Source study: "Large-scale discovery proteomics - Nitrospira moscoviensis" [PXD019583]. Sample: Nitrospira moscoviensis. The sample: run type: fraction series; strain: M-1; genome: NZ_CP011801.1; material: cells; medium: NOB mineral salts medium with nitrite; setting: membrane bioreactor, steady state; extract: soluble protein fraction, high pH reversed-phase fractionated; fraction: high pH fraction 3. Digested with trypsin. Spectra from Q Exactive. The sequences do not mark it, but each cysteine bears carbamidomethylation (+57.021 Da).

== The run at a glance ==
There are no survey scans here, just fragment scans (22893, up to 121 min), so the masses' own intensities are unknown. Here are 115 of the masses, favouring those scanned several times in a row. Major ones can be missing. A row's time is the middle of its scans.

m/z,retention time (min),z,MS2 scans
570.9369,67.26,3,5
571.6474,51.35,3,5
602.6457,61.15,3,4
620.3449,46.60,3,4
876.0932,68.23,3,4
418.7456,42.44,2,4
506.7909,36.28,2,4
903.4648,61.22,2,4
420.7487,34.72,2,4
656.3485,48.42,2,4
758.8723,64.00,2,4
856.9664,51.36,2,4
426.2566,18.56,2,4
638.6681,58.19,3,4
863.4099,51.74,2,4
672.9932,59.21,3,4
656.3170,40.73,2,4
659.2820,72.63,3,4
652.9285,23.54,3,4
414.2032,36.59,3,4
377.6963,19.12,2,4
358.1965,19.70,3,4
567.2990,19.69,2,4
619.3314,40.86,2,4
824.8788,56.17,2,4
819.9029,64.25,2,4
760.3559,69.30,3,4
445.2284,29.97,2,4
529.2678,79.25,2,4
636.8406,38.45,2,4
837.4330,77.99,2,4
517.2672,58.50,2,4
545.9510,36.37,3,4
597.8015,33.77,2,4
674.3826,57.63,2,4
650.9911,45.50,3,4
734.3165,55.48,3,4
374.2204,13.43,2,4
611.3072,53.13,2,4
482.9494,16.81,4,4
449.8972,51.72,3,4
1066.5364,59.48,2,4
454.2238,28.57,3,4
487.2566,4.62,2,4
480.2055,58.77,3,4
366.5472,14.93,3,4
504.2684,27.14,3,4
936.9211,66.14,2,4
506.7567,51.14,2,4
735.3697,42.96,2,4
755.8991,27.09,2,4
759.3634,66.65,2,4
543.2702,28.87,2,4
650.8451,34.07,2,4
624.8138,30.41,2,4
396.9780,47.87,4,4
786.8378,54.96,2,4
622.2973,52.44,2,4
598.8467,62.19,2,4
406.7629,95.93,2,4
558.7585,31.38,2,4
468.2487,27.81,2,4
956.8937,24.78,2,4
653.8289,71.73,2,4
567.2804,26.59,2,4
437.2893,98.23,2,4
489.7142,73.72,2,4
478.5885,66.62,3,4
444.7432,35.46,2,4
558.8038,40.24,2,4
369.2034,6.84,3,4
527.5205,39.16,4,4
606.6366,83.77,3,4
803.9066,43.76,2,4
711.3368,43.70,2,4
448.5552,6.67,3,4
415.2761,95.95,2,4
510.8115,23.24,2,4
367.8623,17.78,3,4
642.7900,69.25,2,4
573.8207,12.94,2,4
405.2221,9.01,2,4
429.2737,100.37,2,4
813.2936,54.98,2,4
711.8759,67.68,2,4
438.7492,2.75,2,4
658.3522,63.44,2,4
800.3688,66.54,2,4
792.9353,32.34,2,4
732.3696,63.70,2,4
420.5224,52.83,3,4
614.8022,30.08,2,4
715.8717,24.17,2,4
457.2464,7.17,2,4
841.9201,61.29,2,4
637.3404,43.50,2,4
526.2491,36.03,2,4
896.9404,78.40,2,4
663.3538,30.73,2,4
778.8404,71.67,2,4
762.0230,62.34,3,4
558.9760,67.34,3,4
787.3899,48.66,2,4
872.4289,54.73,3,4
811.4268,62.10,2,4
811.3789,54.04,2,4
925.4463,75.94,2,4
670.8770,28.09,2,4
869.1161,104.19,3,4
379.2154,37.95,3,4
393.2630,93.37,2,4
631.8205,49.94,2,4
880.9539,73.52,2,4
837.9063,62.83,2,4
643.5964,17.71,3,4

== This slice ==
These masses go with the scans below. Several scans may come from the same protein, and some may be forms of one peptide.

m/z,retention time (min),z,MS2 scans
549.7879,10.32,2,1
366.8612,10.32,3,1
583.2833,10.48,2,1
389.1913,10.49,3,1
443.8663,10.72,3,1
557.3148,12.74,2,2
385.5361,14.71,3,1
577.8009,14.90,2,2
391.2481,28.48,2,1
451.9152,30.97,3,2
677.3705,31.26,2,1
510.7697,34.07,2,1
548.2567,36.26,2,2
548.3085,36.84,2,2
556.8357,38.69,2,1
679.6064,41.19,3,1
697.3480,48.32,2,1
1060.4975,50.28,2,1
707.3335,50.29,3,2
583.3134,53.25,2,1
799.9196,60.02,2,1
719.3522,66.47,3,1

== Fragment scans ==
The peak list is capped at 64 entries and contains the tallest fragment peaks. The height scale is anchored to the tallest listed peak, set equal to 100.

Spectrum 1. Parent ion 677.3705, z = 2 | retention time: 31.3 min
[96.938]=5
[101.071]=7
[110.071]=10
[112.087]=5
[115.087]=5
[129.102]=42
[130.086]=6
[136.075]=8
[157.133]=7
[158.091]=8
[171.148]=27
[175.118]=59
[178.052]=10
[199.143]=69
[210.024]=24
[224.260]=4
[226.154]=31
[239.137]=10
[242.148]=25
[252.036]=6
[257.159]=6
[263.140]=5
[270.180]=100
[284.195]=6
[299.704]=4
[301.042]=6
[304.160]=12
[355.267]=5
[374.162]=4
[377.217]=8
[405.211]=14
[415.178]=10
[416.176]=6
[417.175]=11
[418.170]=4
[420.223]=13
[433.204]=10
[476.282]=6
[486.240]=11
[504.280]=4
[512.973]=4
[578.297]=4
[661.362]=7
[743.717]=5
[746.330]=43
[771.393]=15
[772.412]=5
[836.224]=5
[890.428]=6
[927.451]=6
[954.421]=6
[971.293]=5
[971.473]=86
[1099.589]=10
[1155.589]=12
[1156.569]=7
Annotated peaks:
| m/z | ion |
|---|---|
| 175.12 | y1 |
| 304.16 | y2 |
| 433.20 | y3 |
| 746.33 | y6 |
| 971.47 | y8 |
| 486.24 | y8 2+ |
| 1155.59 | y10 |
| 578.30 | y10 2+ |
| 199.14 | b2 |
| 270.18 | b3 |
| 158.09 | y1-NH3 |
| 416.18 | y3-NH3 |
| 171.15 | a2 |
| 226.15 | int(PK) |
| 284.20 | int(VAL) |
| 112.09 | R-NH3 immonium |
Top hit: VVALPKPTDEER
Probability: 99%
Runners-up: none

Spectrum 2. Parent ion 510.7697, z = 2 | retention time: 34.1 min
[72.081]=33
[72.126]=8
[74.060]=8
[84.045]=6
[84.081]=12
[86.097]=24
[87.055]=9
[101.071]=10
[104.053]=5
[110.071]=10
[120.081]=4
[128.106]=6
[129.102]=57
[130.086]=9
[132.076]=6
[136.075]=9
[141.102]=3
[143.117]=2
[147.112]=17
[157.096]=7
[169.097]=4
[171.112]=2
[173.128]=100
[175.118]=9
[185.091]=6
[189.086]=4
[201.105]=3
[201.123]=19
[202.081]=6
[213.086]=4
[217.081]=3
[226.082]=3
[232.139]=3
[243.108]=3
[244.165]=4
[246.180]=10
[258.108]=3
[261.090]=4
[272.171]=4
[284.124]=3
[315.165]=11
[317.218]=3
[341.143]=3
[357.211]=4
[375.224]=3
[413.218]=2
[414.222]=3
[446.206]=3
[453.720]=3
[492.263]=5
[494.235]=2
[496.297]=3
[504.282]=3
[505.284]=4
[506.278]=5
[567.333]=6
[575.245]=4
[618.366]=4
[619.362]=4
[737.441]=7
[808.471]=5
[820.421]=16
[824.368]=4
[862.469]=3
Annotated peaks:
| m/z | ion |
|---|---|
| 147.11 | y1 |
| 246.18 | y2 |
| 375.22 | y3 |
| 820.42 | y7 |
| 201.12 | b2 |
| 129.10 | y1-H2O |
| 130.09 | y1-NH3 |
| 357.21 | y3-H2O |
| 74.06 | a1 |
| 173.13 | a2 |
| 202.08 | int(SN) |
| 261.09 | int(ME) |
| 315.17 | int(SNL) |
| 446.21 | int(SNLM) |
| 72.08 | V immonium |
| 84.05 | E-H2O immonium |
| 84.08 | K-NH3 immonium |
| 86.10 | L/I immonium |
| 87.06 | N immonium |
| 104.05 | M immonium |
Top hit: TVSNLMEVK
Probability: 95%
Runners-up: none

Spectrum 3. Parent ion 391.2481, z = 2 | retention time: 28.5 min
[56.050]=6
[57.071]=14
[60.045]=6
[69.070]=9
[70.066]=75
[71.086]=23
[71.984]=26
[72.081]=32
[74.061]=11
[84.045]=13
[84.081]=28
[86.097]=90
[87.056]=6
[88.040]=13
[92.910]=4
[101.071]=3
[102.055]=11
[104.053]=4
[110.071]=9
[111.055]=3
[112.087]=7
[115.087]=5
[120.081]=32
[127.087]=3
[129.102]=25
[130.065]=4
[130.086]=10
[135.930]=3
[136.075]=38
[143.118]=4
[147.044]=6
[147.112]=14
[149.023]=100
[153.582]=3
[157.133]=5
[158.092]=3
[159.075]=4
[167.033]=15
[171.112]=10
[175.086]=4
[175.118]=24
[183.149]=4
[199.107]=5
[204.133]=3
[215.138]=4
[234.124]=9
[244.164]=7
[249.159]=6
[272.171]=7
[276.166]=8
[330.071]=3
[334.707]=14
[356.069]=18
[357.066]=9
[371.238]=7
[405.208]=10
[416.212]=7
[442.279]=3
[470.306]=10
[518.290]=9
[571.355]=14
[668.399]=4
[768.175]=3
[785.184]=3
Annotated peaks:
| m/z | ion |
|---|---|
| 175.12 | y1 |
| 272.17 | y2 |
| 371.24 | y3 |
| 470.31 | y4 |
| 571.36 | y5 |
| 334.71 | y6 2+ |
| 158.09 | y1-NH3 |
| 183.15 | a2 |
| 70.07 | P immonium |
| 72.08 | V immonium |
| 74.06 | T immonium |
| 86.10 | L/I immonium |
| 112.09 | R-NH3 immonium |
Top hit: IPTVVPR
Probability: 99%
Runners-up: none

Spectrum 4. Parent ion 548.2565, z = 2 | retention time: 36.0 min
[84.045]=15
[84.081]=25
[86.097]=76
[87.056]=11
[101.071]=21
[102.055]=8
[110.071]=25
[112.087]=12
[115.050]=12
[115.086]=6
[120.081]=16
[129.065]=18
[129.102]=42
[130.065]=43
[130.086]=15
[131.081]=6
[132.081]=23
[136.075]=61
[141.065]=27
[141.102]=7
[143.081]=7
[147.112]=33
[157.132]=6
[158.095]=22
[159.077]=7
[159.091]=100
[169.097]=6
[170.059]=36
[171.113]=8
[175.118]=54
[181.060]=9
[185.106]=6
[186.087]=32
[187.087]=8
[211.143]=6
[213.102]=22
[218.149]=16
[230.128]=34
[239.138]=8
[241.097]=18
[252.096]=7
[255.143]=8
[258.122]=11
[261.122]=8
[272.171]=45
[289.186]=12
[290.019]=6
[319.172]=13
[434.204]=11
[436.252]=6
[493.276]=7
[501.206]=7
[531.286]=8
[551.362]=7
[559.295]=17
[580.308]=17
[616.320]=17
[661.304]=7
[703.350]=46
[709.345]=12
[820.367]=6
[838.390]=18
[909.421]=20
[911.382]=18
Annotated peaks:
| m/z | ion |
|---|---|
| 147.11 | y1 |
| 218.15 | y2 |
| 289.19 | y3 |
| 436.25 | y4 |
| 493.28 | y5 |
| 580.31 | y6 |
| 709.35 | y7 |
| 838.39 | y8 |
| 909.42 | y9 |
| 258.12 | b2 |
| 129.10 | y1-H2O |
| 130.09 | y1-NH3 |
| 230.13 | a2 |
| 84.05 | E-H2O immonium |
| 84.08 | K-NH3 immonium |
| 102.06 | E immonium |
| 120.08 | F immonium |
| 159.09 | W immonium |
Top hit: WAEESGFAAK
Probability: 99%
Runners-up: none

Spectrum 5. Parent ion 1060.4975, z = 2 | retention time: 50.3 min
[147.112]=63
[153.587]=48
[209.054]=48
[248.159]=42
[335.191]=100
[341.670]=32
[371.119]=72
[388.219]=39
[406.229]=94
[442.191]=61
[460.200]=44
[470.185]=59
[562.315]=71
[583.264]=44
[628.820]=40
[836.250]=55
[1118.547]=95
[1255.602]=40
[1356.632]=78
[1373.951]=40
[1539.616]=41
Annotated peaks:
| m/z | ion |
|---|---|
| 147.11 | y1 |
| 248.16 | y2 |
| 335.19 | y3 |
| 406.23 | y4 |
| 562.32 | y6 |
| 1118.55 | y11 |
| 1255.60 | y12 |
| 388.22 | y4-H2O |
| 371.12 | b4-H2O |
| 470.19 | b5-H2O |
| 583.26 | b6-H2O |
Top hit: ESDGVLYTHCGPEIGVASTK
Probability: 90%
Runners-up: none

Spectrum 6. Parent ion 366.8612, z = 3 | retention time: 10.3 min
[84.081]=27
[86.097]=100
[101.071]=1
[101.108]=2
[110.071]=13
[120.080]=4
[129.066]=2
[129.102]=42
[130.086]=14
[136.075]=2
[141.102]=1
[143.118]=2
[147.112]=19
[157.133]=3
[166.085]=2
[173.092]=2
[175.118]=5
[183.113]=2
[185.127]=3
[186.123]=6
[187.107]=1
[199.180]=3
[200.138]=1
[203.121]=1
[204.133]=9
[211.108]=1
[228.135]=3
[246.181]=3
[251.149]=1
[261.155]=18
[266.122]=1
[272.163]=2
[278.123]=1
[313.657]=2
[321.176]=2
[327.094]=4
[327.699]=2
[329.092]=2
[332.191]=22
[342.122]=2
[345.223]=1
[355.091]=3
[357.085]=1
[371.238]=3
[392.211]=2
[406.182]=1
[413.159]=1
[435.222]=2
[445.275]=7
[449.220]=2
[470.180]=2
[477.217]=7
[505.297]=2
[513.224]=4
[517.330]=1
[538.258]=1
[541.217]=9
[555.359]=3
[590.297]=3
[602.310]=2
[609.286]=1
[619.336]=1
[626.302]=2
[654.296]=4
Annotated peaks:
| m/z | ion |
|---|---|
| 147.11 | y1 |
| 204.13 | y2 |
| 261.16 | y3 |
| 332.19 | y4 |
| 445.28 | y5 |
| 342.12 | b3 |
| 413.16 | b4 |
| 470.18 | b5 |
| 541.22 | b6 |
| 654.30 | b7 |
| 129.10 | y1-H2O |
| 130.09 | y1-NH3 |
| 186.12 | y2-H2O |
| 187.11 | y2-NH3 |
| 278.12 | b3-CH4SO |
| 406.18 | b5-CH4SO |
| 477.22 | b6-CH4SO |
| 513.22 | a6 |
| 626.30 | a7 |
| 101.07 | int(AG-CO) |
| 129.07 | int(AG) |
| 157.13 | int(AI-CO) |
| 185.13 | int(AI) |
| 266.12 | int(GHA) |
| 84.08 | K-NH3 immonium |
| 86.10 | L/I immonium |
| 101.11 | K immonium |
| 110.07 | H immonium |
Top hit: M(ox)GHAGAIIAGGK
Probability: 99%
Runners-up: none

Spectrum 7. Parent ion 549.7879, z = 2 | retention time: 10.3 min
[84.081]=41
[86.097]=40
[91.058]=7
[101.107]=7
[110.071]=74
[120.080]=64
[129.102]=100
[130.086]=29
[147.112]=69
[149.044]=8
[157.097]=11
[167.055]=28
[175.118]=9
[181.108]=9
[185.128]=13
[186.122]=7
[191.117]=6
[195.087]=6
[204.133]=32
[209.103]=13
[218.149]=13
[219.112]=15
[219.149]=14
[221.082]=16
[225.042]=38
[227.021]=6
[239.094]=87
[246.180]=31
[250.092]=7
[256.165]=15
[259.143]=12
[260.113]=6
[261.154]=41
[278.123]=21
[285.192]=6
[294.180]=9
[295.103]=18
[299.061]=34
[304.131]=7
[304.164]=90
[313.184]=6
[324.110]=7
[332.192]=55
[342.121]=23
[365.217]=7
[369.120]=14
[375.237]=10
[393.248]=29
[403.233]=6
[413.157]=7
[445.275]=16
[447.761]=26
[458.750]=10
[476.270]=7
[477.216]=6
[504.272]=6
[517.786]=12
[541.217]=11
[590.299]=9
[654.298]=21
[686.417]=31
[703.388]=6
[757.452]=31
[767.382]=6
Same neutral mass as scan 6, at another charge and at about the same time. The peaks in common include that scan's b4, b6, b7, y1, y2, y3, y4 and y5.
Annotated peaks:
| m/z | ion |
|---|---|
| 147.11 | y1 |
| 204.13 | y2 |
| 261.15 | y3 |
| 332.19 | y4 |
| 445.28 | y5 |
| 686.42 | y8 |
| 757.45 | y9 |
| 447.76 | y10 2+ |
| 476.27 | y11 2+ |
| 342.12 | b3 |
| 413.16 | b4 |
| 541.22 | b6 |
| 654.30 | b7 |
| 767.38 | b8 |
| 129.10 | y1-H2O |
| 130.09 | y1-NH3 |
| 186.12 | y2-H2O |
| 278.12 | b3-CH4SO |
| 324.11 | b3-H2O |
| 477.22 | b6-CH4SO |
| 590.30 | b7-CH4SO |
| 703.39 | b8-CH4SO |
| 517.79 | p-CH4SO 2+ |
| 313.18 | int(AGAI) |
| 84.08 | K-NH3 immonium |
| 86.10 | L/I immonium |
| 101.11 | K immonium |
| 110.07 | H immonium |
Top hit: M(ox)GHAGAIIAGGK
Probability: 99%
Runners-up: none

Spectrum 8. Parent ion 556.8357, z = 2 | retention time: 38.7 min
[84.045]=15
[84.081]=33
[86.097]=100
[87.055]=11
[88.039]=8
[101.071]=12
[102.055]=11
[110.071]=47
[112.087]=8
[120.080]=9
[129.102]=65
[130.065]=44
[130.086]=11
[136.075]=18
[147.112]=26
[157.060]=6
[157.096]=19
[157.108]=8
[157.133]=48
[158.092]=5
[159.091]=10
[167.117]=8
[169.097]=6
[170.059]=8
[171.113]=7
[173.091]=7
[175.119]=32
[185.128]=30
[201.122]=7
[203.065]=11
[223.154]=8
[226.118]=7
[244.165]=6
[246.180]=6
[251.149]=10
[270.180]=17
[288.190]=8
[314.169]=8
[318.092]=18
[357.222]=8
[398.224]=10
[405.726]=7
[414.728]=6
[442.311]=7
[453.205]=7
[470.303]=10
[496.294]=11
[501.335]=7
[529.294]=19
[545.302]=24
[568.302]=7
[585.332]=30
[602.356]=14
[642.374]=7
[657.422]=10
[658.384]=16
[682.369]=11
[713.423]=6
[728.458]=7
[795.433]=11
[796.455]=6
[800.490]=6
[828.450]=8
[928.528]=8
Annotated peaks:
| m/z | ion |
|---|---|
| 147.11 | y1 |
| 246.18 | y2 |
| 501.34 | y4 |
| 657.42 | y6 |
| 728.46 | y7 |
| 928.53 | y9 |
| 185.13 | b2 |
| 314.17 | b3 |
| 129.10 | y1-H2O |
| 130.09 | y1-NH3 |
| 167.12 | b2-H2O |
| 157.13 | a2 |
| 84.05 | E-H2O immonium |
| 84.08 | K-NH3 immonium |
| 86.10 | L/I immonium |
| 102.06 | E immonium |
Top hit: ALEAAGVK(fo)VVK
Probability: 90%
Runners-up: none

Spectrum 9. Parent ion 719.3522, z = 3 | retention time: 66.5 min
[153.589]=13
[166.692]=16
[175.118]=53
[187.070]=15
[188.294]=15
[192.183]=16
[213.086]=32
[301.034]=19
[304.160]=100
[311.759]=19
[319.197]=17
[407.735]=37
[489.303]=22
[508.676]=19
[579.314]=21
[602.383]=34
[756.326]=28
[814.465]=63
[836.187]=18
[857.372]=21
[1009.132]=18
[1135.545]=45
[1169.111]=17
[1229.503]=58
Annotated peaks:
| m/z | ion |
|---|---|
| 319.20 | y3 |
| 489.30 | y5 |
| 602.38 | y6 |
| 814.47 | y8 |
| 407.74 | y8 2+ |
| 756.33 | b6 |
| 857.37 | b7 |
| 1229.50 | b11 |
Top hit: GRYSYETGEADLPDIGLTAK
Probability: 90%
Runners-up: none

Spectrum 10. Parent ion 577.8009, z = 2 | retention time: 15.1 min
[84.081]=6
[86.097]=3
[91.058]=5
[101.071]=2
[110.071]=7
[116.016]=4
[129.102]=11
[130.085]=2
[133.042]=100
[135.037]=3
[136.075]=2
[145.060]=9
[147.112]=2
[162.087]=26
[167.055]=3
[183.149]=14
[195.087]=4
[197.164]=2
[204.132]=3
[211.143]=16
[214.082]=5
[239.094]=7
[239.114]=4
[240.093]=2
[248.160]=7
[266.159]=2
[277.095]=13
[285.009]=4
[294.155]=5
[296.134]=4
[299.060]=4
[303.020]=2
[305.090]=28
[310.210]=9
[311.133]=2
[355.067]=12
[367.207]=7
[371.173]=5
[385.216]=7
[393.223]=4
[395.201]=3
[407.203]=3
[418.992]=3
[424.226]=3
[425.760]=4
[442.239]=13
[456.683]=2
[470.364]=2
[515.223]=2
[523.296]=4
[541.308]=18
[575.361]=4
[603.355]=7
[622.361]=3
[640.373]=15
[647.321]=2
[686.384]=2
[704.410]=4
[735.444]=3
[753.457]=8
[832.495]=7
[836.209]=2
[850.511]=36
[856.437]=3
Annotated peaks:
| m/z | ion |
|---|---|
| 147.11 | y1 |
| 248.16 | y2 |
| 385.22 | y3 |
| 442.24 | y4 |
| 541.31 | y5 |
| 640.37 | y6 |
| 753.46 | y7 |
| 850.51 | y8 |
| 425.76 | y8 2+ |
| 145.06 | b2 |
| 305.09 | b3 |
| 515.22 | b5 |
| 129.10 | y1-H2O |
| 130.09 | y1-NH3 |
| 367.21 | y3-H2O |
| 424.23 | y4-H2O |
| 523.30 | y5-H2O |
| 622.36 | y6-H2O |
| 735.44 | y7-H2O |
| 832.50 | y8-H2O |
| 277.10 | a3 |
| 294.16 | int(VGH) |
| 296.13 | int(GHT) |
| 310.21 | int(PLV) |
| 371.17 | int(CPL) |
| 393.22 | int(VVGH) |
| 395.20 | int(VGHT) |
| 603.36 | int(PLVVGH) |
| 84.08 | K-NH3 immonium |
| 86.10 | L/I immonium |
| 110.07 | H immonium |
| 133.04 | C(cam) immonium |
Top hit: SGCPLVVGHTK
Probability: 99%
Runners-up: none

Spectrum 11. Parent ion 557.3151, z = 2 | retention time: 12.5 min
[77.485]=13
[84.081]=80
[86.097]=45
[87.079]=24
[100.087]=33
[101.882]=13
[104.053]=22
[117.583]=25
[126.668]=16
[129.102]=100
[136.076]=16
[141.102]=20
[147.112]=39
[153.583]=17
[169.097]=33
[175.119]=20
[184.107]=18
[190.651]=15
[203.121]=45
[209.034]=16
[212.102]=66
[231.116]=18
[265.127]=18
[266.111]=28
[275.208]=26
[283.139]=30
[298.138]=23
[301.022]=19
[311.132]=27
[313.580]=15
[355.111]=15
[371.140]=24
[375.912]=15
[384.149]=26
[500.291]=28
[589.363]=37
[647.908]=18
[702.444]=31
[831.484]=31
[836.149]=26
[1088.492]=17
Annotated peaks:
| m/z | ion |
|---|---|
| 147.11 | y1 |
| 275.21 | y2 |
| 589.36 | y6 |
| 702.44 | y7 |
| 831.48 | y8 |
| 500.29 | y10 2+ |
| 212.10 | b2 |
| 283.14 | b3 |
| 129.10 | y1-H2O |
| 265.13 | b3-H2O |
| 266.11 | b3-NH3 |
| 184.11 | a2 |
| 298.14 | int(PAE) |
| 84.08 | K-NH3 immonium |
| 86.10 | L/I immonium |
Top hit: NPAEIGSAVKK
Probability: 99%
Runners-up: none

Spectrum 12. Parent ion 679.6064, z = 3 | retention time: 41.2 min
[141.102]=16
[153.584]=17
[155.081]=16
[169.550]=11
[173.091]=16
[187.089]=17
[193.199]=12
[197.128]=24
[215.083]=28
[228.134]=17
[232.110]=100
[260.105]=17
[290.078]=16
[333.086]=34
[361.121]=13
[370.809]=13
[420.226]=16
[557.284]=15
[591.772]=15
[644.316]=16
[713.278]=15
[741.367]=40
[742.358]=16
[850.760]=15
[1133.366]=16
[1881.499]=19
Annotated peaks:
| m/z | ion |
|---|---|
| 420.23 | y3 |
| 557.28 | y4 |
| 644.32 | y5 |
| 741.37 | y6 |
| 260.11 | b2 |
| 232.11 | a2 |
| 333.09 | int(GCD) |
Top hit: CVGCDLCEAACPSHCIK
Probability: 90%
Runners-up: none

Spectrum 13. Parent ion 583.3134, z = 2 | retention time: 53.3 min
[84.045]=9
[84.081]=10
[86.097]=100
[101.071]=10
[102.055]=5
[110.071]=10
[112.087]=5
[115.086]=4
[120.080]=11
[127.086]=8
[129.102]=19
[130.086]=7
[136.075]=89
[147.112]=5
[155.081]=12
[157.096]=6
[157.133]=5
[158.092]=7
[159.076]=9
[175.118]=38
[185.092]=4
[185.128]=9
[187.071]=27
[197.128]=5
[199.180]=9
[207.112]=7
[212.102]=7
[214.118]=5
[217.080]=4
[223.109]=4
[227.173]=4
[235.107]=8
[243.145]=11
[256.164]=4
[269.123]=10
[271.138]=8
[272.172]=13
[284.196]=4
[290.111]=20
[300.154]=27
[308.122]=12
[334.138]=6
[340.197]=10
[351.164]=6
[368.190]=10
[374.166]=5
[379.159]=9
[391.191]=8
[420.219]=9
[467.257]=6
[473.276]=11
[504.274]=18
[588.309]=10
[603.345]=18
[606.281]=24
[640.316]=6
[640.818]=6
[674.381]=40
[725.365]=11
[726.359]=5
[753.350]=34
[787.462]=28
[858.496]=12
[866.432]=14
Annotated peaks:
| m/z | ion |
|---|---|
| 175.12 | y1 |
| 391.19 | y3 |
| 504.27 | y4 |
| 603.35 | y5 |
| 674.38 | y6 |
| 787.46 | y7 |
| 858.50 | y8 |
| 308.12 | b3 |
| 379.16 | b4 |
| 158.09 | y1-NH3 |
| 374.17 | y3-NH3 |
| 290.11 | b3-H2O |
| 351.16 | a4 |
| 157.13 | int(AL-CO) |
| 185.13 | int(AL) |
| 207.11 | int(YA-CO) |
| 217.08 | int(SE) |
| 235.11 | int(YA) |
| 256.16 | int(ALA) |
| 284.20 | int(LAV) |
| 84.05 | E-H2O immonium |
| 86.10 | L/I immonium |
| 102.06 | E immonium |
| 112.09 | R-NH3 immonium |
| 136.08 | Y immonium |
Top hit: GSYALAVISER
Probability: 99%
Runners-up: none
Likely co-fragmented peptide: DALLFGESASR (2+), giving b2 187.07, b3 300.15, y4 420.22, y6 606.28, y7 753.35, y8 866.43

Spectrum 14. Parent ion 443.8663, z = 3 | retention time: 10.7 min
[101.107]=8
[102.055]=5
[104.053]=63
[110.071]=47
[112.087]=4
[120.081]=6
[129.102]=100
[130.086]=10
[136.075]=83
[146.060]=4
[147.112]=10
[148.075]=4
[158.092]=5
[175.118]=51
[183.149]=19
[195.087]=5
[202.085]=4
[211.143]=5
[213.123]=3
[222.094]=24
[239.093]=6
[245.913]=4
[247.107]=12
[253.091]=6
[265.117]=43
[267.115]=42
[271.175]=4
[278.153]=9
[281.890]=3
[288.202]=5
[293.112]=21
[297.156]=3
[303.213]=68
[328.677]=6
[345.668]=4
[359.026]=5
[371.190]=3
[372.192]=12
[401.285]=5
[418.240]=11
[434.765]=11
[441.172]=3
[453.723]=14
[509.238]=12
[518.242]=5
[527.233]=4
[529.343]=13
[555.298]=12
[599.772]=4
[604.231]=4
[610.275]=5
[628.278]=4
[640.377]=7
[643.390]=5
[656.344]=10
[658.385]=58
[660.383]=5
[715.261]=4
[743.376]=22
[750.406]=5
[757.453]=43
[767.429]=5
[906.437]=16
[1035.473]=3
Annotated peaks:
| m/z | ion |
|---|---|
| 175.12 | y1 |
| 303.21 | y2 |
| 418.24 | y3 |
| 555.30 | y4 |
| 278.15 | y4 2+ |
| 656.34 | y5 |
| 328.68 | y5 2+ |
| 743.38 | y6 |
| 372.19 | y6 2+ |
| 906.44 | y7 |
| 453.72 | y7 2+ |
| 1035.47 | y8 |
| 518.24 | y8 2+ |
| 599.77 | y9 2+ |
| 158.09 | y1-NH3 |
| 509.24 | y8-H2O 2+ |
| 267.12 | a2 |
| 253.09 | int(HD) |
| 265.12 | int(YE-CO) |
| 293.11 | int(YE) |
| 441.17 | int(STHD) |
| 101.11 | K immonium |
| 102.06 | E immonium |
| 104.05 | M immonium |
| 110.07 | H immonium |
| 112.09 | R-NH3 immonium |
| 136.08 | Y immonium |
Top hit: MYEYSTHDKR
Probability: 99%
Runners-up: none

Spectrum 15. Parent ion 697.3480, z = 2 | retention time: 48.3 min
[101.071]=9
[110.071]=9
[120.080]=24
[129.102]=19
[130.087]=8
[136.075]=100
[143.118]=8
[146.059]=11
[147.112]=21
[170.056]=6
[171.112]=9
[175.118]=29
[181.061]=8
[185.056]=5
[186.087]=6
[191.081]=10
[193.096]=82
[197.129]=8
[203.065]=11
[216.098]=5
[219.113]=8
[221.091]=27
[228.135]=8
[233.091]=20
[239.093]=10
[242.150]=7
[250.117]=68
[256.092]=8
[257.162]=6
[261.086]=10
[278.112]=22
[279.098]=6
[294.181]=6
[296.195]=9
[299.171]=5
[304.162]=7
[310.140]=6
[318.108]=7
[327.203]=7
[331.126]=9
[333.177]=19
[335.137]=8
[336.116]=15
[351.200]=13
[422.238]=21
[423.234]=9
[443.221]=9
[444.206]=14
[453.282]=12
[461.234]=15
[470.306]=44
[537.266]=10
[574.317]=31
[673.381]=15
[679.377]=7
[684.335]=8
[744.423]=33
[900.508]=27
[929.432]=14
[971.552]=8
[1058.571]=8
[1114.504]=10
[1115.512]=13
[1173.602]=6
Annotated peaks:
| m/z | ion |
|---|---|
| 147.11 | y1 |
| 333.18 | y3 |
| 461.23 | y4 |
| 574.32 | y5 |
| 673.38 | y6 |
| 744.42 | y7 |
| 900.51 | y9 |
| 971.55 | y10 |
| 1058.57 | y11 |
| 1173.60 | y12 |
| 221.09 | b2 |
| 336.12 | b3 |
| 129.10 | y1-H2O |
| 130.09 | y1-NH3 |
| 443.22 | y4-H2O |
| 444.21 | y4-NH3 |
| 318.11 | b3-H2O |
| 193.10 | a2 |
| 143.12 | int(VA-CO) |
| 171.11 | int(VA) |
| 185.06 | int(DS-H2O) |
| 186.09 | int(QG) |
| 203.07 | int(DS) |
| 216.10 | int(SAG) |
| 228.14 | int(AGV) |
| 242.15 | int(LQ) |
| 279.10 | int(YD) |
| 299.17 | int(LQG) |
| 327.20 | int(GVAV) |
| 331.13 | int(DSAG) |
| 101.07 | Q immonium |
| 136.08 | Y immonium |
Top hit: GYDSAGVAVLQGEK
Probability: 99%
Runners-up: none
Likely co-fragmented peptide: NYGQSSAFDAGFK (2+), giving b2 278.11, y2 294.18, y3 351.20, y4 422.24, y5 537.27, y6 684.34, y9 929.43, y11 1114.50

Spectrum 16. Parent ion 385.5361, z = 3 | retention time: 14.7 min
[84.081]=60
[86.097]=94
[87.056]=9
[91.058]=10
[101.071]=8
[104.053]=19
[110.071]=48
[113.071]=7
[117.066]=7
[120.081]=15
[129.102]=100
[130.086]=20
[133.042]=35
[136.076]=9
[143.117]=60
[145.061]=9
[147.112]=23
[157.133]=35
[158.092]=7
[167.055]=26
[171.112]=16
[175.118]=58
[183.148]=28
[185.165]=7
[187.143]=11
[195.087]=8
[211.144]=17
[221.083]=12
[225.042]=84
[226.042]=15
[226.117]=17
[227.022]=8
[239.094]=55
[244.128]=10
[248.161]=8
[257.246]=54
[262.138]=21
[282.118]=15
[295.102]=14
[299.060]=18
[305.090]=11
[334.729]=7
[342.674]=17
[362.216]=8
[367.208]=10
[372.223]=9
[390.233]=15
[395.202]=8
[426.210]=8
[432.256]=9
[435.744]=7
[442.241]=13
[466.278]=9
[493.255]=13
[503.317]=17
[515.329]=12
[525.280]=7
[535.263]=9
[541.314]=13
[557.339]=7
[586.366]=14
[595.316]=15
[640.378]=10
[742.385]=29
Same neutral mass as scan 10, in a different charge state and at about the same time. Shared peaks include that scan's b2, b3, y1, y2, y4, y5 and y6.
Annotated peaks:
| m/z | ion |
|---|---|
| 147.11 | y1 |
| 248.16 | y2 |
| 442.24 | y4 |
| 541.31 | y5 |
| 640.38 | y6 |
| 145.06 | b2 |
| 305.09 | b3 |
| 129.10 | y1-H2O |
| 130.09 | y1-NH3 |
| 367.21 | y3-H2O |
| 525.28 | y10-H2O 2+ |
| 117.07 | a2 |
| 395.20 | int(VGHT) |
| 84.08 | K-NH3 immonium |
| 86.10 | L/I immonium |
| 110.07 | H immonium |
| 133.04 | C(cam) immonium |
Top hit: SGCPLVVGHTK
Probability: 99%
Runners-up: none

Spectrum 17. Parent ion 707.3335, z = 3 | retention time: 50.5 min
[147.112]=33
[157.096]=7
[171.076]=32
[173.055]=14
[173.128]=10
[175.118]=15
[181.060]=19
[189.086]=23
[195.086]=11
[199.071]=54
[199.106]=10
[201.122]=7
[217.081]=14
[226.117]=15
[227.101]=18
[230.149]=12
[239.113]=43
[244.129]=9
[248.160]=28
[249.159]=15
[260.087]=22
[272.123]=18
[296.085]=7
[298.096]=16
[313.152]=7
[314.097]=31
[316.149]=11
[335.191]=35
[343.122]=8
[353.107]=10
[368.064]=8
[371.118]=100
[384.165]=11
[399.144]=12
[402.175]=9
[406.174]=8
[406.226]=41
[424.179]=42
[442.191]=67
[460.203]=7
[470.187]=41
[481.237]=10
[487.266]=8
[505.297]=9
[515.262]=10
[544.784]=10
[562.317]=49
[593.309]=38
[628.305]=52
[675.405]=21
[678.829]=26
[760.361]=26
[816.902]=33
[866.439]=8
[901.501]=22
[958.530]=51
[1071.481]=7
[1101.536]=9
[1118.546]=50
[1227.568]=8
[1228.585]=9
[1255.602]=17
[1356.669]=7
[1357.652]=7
Same neutral mass as scan 5, in a different charge state and at about the same time. Recurring here: scan 5's y1, y2, y3, y4, y6, y11 and y12.
Annotated peaks:
| m/z | ion |
|---|---|
| 147.11 | y1 |
| 248.16 | y2 |
| 335.19 | y3 |
| 406.23 | y4 |
| 505.30 | y5 |
| 562.32 | y6 |
| 675.41 | y7 |
| 901.50 | y9 |
| 1118.55 | y11 |
| 1255.60 | y12 |
| 628.31 | y12 2+ |
| 678.83 | y13 2+ |
| 760.36 | y14 2+ |
| 816.90 | y15 2+ |
| 866.44 | y16 2+ |
| 217.08 | b2 |
| 230.15 | y2-H2O |
| 199.07 | b2-H2O |
| 314.10 | b3-H2O |
| 371.12 | b4-H2O |
| 470.19 | b5-H2O |
| 189.09 | a2 |
| 157.10 | int(GV) |
| 173.06 | int(DG) |
| 199.11 | int(PE-CO) |
| 227.10 | int(PE) |
| 239.11 | int(TH) |
| 260.09 | int(SDG) |
| 272.12 | int(DGV) |
| 298.10 | int(HC) |
| 384.17 | int(YTH-H2O) |
| 399.14 | int(THC) |
| 402.18 | int(YTH) |
| 515.26 | int(LYTH) |
Top hit: ESDGVLYTHCGPEIGVASTK
Probability: 99%
Runners-up: none

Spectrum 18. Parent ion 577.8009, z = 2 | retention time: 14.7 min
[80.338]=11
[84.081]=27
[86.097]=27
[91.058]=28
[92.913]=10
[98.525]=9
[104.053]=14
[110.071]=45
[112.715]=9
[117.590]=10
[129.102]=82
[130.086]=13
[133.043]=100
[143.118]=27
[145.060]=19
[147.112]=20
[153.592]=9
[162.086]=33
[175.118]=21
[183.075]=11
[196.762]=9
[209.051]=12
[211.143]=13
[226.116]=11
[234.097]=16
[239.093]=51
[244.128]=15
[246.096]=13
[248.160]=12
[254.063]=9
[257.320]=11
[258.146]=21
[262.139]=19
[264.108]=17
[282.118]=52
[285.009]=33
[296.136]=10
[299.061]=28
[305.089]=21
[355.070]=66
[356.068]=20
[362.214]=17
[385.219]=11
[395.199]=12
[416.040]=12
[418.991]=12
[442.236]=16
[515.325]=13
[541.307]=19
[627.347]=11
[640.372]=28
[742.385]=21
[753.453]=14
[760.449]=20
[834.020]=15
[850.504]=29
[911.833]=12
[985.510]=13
Same precursor as scan 10 and at about the same time. Shared peaks include that scan's y1, y2, y3, y4, y5, y6, y7 and y8.
Annotated peaks:
| m/z | ion |
|---|---|
| 147.11 | y1 |
| 248.16 | y2 |
| 385.22 | y3 |
| 442.24 | y4 |
| 541.31 | y5 |
| 640.37 | y6 |
| 753.45 | y7 |
| 850.50 | y8 |
| 145.06 | b2 |
| 305.09 | b3 |
| 129.10 | y1-H2O |
| 130.09 | y1-NH3 |
| 296.14 | int(GHT) |
| 395.20 | int(VGHT) |
| 84.08 | K-NH3 immonium |
| 86.10 | L/I immonium |
| 110.07 | H immonium |
| 133.04 | C(cam) immonium |
Top hit: SGCPLVVGHTK
Probability: 99%
Runners-up: none

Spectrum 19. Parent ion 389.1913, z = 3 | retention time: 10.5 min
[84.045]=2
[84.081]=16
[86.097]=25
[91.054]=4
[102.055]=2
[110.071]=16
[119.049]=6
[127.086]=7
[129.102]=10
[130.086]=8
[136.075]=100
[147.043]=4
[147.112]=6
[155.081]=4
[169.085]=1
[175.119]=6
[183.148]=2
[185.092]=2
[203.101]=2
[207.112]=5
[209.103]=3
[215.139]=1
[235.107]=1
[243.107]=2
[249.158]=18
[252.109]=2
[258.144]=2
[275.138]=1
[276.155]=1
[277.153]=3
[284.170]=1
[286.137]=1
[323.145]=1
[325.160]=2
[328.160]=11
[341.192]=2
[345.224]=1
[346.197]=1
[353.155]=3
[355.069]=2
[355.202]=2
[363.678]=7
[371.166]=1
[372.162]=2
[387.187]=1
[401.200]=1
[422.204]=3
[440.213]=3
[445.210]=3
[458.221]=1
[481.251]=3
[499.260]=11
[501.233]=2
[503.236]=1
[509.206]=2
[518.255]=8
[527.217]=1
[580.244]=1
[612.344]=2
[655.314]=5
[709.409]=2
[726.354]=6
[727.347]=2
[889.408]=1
Annotated peaks:
| m/z | ion |
|---|---|
| 147.11 | y1 |
| 276.16 | y2 |
| 518.26 | y4 |
| 655.31 | y5 |
| 328.16 | y5 2+ |
| 726.35 | y6 |
| 363.68 | y6 2+ |
| 889.41 | y7 |
| 445.21 | y7 2+ |
| 277.15 | b2 |
| 440.21 | b3 |
| 129.10 | y1-H2O |
| 130.09 | y1-NH3 |
| 258.14 | y2-H2O |
| 387.19 | y3-NH3 |
| 501.23 | y4-NH3 |
| 422.20 | b3-H2O |
| 249.16 | a2 |
| 207.11 | int(YA-CO) |
| 209.10 | int(AH) |
| 235.11 | int(YA) |
| 243.11 | int(NQ) |
| 252.11 | int(HN) |
| 323.15 | int(AHN) |
| 509.21 | int(HNQE) |
| 84.05 | E-H2O immonium |
| 84.08 | K-NH3 immonium |
| 86.10 | L/I immonium |
| 102.06 | E immonium |
| 110.07 | H immonium |
| 136.08 | Y immonium |
Top hit: YLYAHNQEK
Probability: 99%
Runners-up: none
Likely co-fragmented peptide: GPTTTPIGTGHK (3+), giving b2 155.08, y2 284.17, y3 341.19, b5 458.22, y5 499.26, y6 612.34

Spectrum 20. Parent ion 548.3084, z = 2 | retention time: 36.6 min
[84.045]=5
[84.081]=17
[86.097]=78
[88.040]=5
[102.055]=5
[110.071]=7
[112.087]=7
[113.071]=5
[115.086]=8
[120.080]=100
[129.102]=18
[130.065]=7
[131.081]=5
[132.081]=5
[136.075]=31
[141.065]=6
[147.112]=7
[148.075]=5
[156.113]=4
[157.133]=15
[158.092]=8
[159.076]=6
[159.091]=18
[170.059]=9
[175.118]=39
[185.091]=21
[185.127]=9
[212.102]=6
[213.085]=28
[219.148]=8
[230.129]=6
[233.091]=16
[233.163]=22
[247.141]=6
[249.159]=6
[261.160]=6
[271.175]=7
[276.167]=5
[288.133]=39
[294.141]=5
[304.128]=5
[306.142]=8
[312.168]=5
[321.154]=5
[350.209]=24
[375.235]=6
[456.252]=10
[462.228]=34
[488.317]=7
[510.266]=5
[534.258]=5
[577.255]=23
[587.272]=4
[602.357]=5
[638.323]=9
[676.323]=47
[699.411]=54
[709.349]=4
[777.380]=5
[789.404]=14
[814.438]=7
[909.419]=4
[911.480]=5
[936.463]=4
Annotated peaks:
| m/z | ion |
|---|---|
| 175.12 | y1 |
| 276.17 | y2 |
| 375.24 | y3 |
| 488.32 | y4 |
| 602.36 | y5 |
| 699.41 | y6 |
| 350.21 | y6 2+ |
| 814.44 | y7 |
| 911.48 | y8 |
| 456.25 | y8 2+ |
| 185.13 | b2 |
| 158.09 | y1-NH3 |
| 157.13 | a2 |
| 86.10 | L/I immonium |
| 88.04 | D immonium |
| 112.09 | R-NH3 immonium |
Top hit: LAPDPNIVTR
Probability: 99%
Runners-up: none

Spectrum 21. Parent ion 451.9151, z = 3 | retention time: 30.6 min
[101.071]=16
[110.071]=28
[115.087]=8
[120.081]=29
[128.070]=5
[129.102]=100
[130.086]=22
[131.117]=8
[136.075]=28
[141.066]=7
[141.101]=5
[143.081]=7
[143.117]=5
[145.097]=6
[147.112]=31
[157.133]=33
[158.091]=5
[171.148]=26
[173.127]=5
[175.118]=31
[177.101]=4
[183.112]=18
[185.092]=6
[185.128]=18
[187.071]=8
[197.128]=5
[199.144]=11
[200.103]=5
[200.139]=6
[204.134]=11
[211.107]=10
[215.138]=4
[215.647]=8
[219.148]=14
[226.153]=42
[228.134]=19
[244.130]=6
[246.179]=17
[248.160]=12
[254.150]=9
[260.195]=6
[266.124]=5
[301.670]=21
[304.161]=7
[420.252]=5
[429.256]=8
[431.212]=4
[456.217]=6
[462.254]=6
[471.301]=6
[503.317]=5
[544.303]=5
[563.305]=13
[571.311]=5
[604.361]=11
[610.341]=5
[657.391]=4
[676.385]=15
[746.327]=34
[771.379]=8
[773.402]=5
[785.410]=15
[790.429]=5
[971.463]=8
Same neutral mass as scan 1, at another charge. Shared peaks include scan 1's b2, y1, y2 and y6.
Annotated peaks:
| m/z | ion |
|---|---|
| 175.12 | y1 |
| 304.16 | y2 |
| 746.33 | y6 |
| 199.14 | b2 |
| 158.09 | y1-NH3 |
| 171.15 | a2 |
Top hit: VVALPKPTDEER
Probability: 90%
Runners-up: none

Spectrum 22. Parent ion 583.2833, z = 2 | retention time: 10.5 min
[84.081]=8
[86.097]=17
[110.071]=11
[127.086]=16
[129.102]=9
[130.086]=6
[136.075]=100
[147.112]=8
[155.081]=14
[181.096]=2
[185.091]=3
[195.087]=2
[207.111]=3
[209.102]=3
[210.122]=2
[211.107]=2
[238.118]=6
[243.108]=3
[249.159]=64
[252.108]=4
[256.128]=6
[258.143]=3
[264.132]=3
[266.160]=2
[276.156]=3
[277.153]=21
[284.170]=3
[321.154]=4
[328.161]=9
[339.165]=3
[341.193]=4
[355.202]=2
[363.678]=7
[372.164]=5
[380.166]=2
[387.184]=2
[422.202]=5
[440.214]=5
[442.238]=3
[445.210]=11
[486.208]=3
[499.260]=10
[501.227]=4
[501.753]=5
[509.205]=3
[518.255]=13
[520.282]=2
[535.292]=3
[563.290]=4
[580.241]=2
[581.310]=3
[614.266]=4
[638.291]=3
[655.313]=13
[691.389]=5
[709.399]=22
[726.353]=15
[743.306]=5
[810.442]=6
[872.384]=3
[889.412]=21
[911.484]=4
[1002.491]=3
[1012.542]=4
The same neutral mass as scan 19, in a different charge state and at about the same time. The peaks in common include that scan's y2, y4, y5, y5 2+, y6, y6 2+, y7 and y7 2+.
Annotated peaks:
| m/z | ion |
|---|---|
| 147.11 | y1 |
| 276.16 | y2 |
| 518.26 | y4 |
| 655.31 | y5 |
| 328.16 | y5 2+ |
| 726.35 | y6 |
| 363.68 | y6 2+ |
| 889.41 | y7 |
| 445.21 | y7 2+ |
| 1002.49 | y8 |
| 501.75 | y8 2+ |
| 277.15 | b2 |
| 440.21 | b3 |
| 129.10 | y1-H2O |
| 130.09 | y1-NH3 |
| 258.14 | y2-H2O |
| 387.18 | y3-NH3 |
| 501.23 | y4-NH3 |
| 638.29 | y5-NH3 |
| 872.38 | y7-NH3 |
| 422.20 | b3-H2O |
| 249.16 | a2 |
| 209.10 | int(AH) |
| 243.11 | int(NQ) |
| 252.11 | int(HN) |
| 372.16 | int(YAH) |
| 380.17 | int(HNQ) |
| 486.21 | int(YAHN) |
| 509.21 | int(HNQE) |
| 84.08 | K-NH3 immonium |
| 86.10 | L/I immonium |
| 110.07 | H immonium |
| 136.08 | Y immonium |
Top hit: YLYAHNQEK
Probability: 99%
Runners-up: none
Likely co-fragmented peptide: GPTTTPIGTGHK (2+), giving b2 155.08, b3 256.13, y2 284.17, y3 341.19, y4 442.24, y5 499.26, y7 709.40, y8 810.44, y10 1012.54

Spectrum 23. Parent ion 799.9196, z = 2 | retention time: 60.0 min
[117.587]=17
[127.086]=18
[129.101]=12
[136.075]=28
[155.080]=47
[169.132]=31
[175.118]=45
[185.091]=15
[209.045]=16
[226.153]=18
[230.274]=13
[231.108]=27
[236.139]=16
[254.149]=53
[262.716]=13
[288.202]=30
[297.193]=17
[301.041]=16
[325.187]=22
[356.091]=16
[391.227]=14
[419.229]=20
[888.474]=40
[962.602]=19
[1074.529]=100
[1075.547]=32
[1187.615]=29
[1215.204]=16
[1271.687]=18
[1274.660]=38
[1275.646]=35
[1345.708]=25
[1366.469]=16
Annotated peaks:
| m/z | ion |
|---|---|
| 175.12 | y1 |
| 288.20 | y2 |
| 888.47 | y8 |
| 1074.53 | y10 |
| 1187.62 | y11 |
| 1274.66 | y12 |
| 1345.71 | y13 |
| 155.08 | b2 |
| 254.15 | b3 |
| 325.19 | b4 |
| 236.14 | b3-H2O |
| 127.09 | a2 |
| 226.15 | a3 |
| 297.19 | a4 |
Top hit: GPVASIGESGEVVELR
Probability: 99%
Runners-up: none

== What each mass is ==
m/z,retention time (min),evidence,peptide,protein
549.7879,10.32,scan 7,M(ox)GHAGAIIAGGK,sucD
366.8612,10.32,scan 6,M(ox)GHAGAIIAGGK,sucD
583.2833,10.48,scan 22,YLYAHNQEK,nuoI
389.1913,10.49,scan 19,YLYAHNQEK,nuoI
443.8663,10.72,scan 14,MYEYSTHDKR,nuoI
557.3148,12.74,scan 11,NPAEIGSAVKK,sucD
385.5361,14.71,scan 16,SGCPLVVGHTK,glmS
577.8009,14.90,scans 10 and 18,SGCPLVVGHTK,glmS
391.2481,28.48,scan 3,IPTVVPR,ADP/GDP-polyphosphate phosphotransferase (A0A0K2GHC4)
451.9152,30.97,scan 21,VVALPKPTDEER,ADP/GDP-polyphosphate phosphotransferase (A0A0K2GHC4)
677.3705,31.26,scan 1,VVALPKPTDEER,ADP/GDP-polyphosphate phosphotransferase (A0A0K2GHC4)
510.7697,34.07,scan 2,TVSNLMEVK,glmS
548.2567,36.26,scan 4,WAEESGFAAK,Uncharacterized protein (A0A0K2GHZ6)
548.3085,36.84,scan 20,LAPDPNIVTR,ADP/GDP-polyphosphate phosphotransferase (A0A0K2GHC4)
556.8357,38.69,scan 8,ALEAAGVK(fo)VVK,sucD
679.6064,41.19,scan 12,CVGCDLCEAACPSHCIK,nuoI
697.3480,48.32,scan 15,GYDSAGVAVLQGEK,glmS
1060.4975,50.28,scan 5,ESDGVLYTHCGPEIGVASTK,glmS
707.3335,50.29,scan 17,ESDGVLYTHCGPEIGVASTK,glmS
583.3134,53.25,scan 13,GSYALAVISER,glmS
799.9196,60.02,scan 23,GPVASIGESGEVVELR,Uncharacterized protein (A0A0K2GHZ6)
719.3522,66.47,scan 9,GRYSYETGEADLPDIGLTAK,glmS

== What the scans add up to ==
- Scans 1, 3, 20 and 21: 3 peptides of ADP/GDP-polyphosphate phosphotransferase (NITMOv2_3951, A0A0K2GHC4). These scans cover residues 32-38, 147-158 and 318-327 of its 337 residues.
- Scans 2, 5, 9, 10, 13, 15, 16, 17 and 18: 6 peptides of Glutamine--fructose-6-phosphate aminotransferase [isomerizing] (glmS, A0A0K2GGT3). These scans cover residues 28-41, 154-164, 174-184, 269-288, 384-403 and 530-538 of its 609 residues.
- Scans 4 and 23: 2 peptides of Uncharacterized protein (NITMOv2_3860, A0A0K2GHZ6). These scans cover residues 28-43 and 163-172 of its 176 residues.
- Scans 6, 7, 8 and 11: 3 peptides of Succinate--CoA ligase [ADP-forming] subunit alpha (sucD, A0A0K2G850). These scans cover residues 245-256 and 265-286 of its 290 residues.
- Scans 12, 14, 19 and 22: 3 peptides of NADH-quinone oxidoreductase subunit I (nuoI, A0A0K2G7L4). These scans cover residues 66-82, 127-136 and 159-167 of its 195 residues.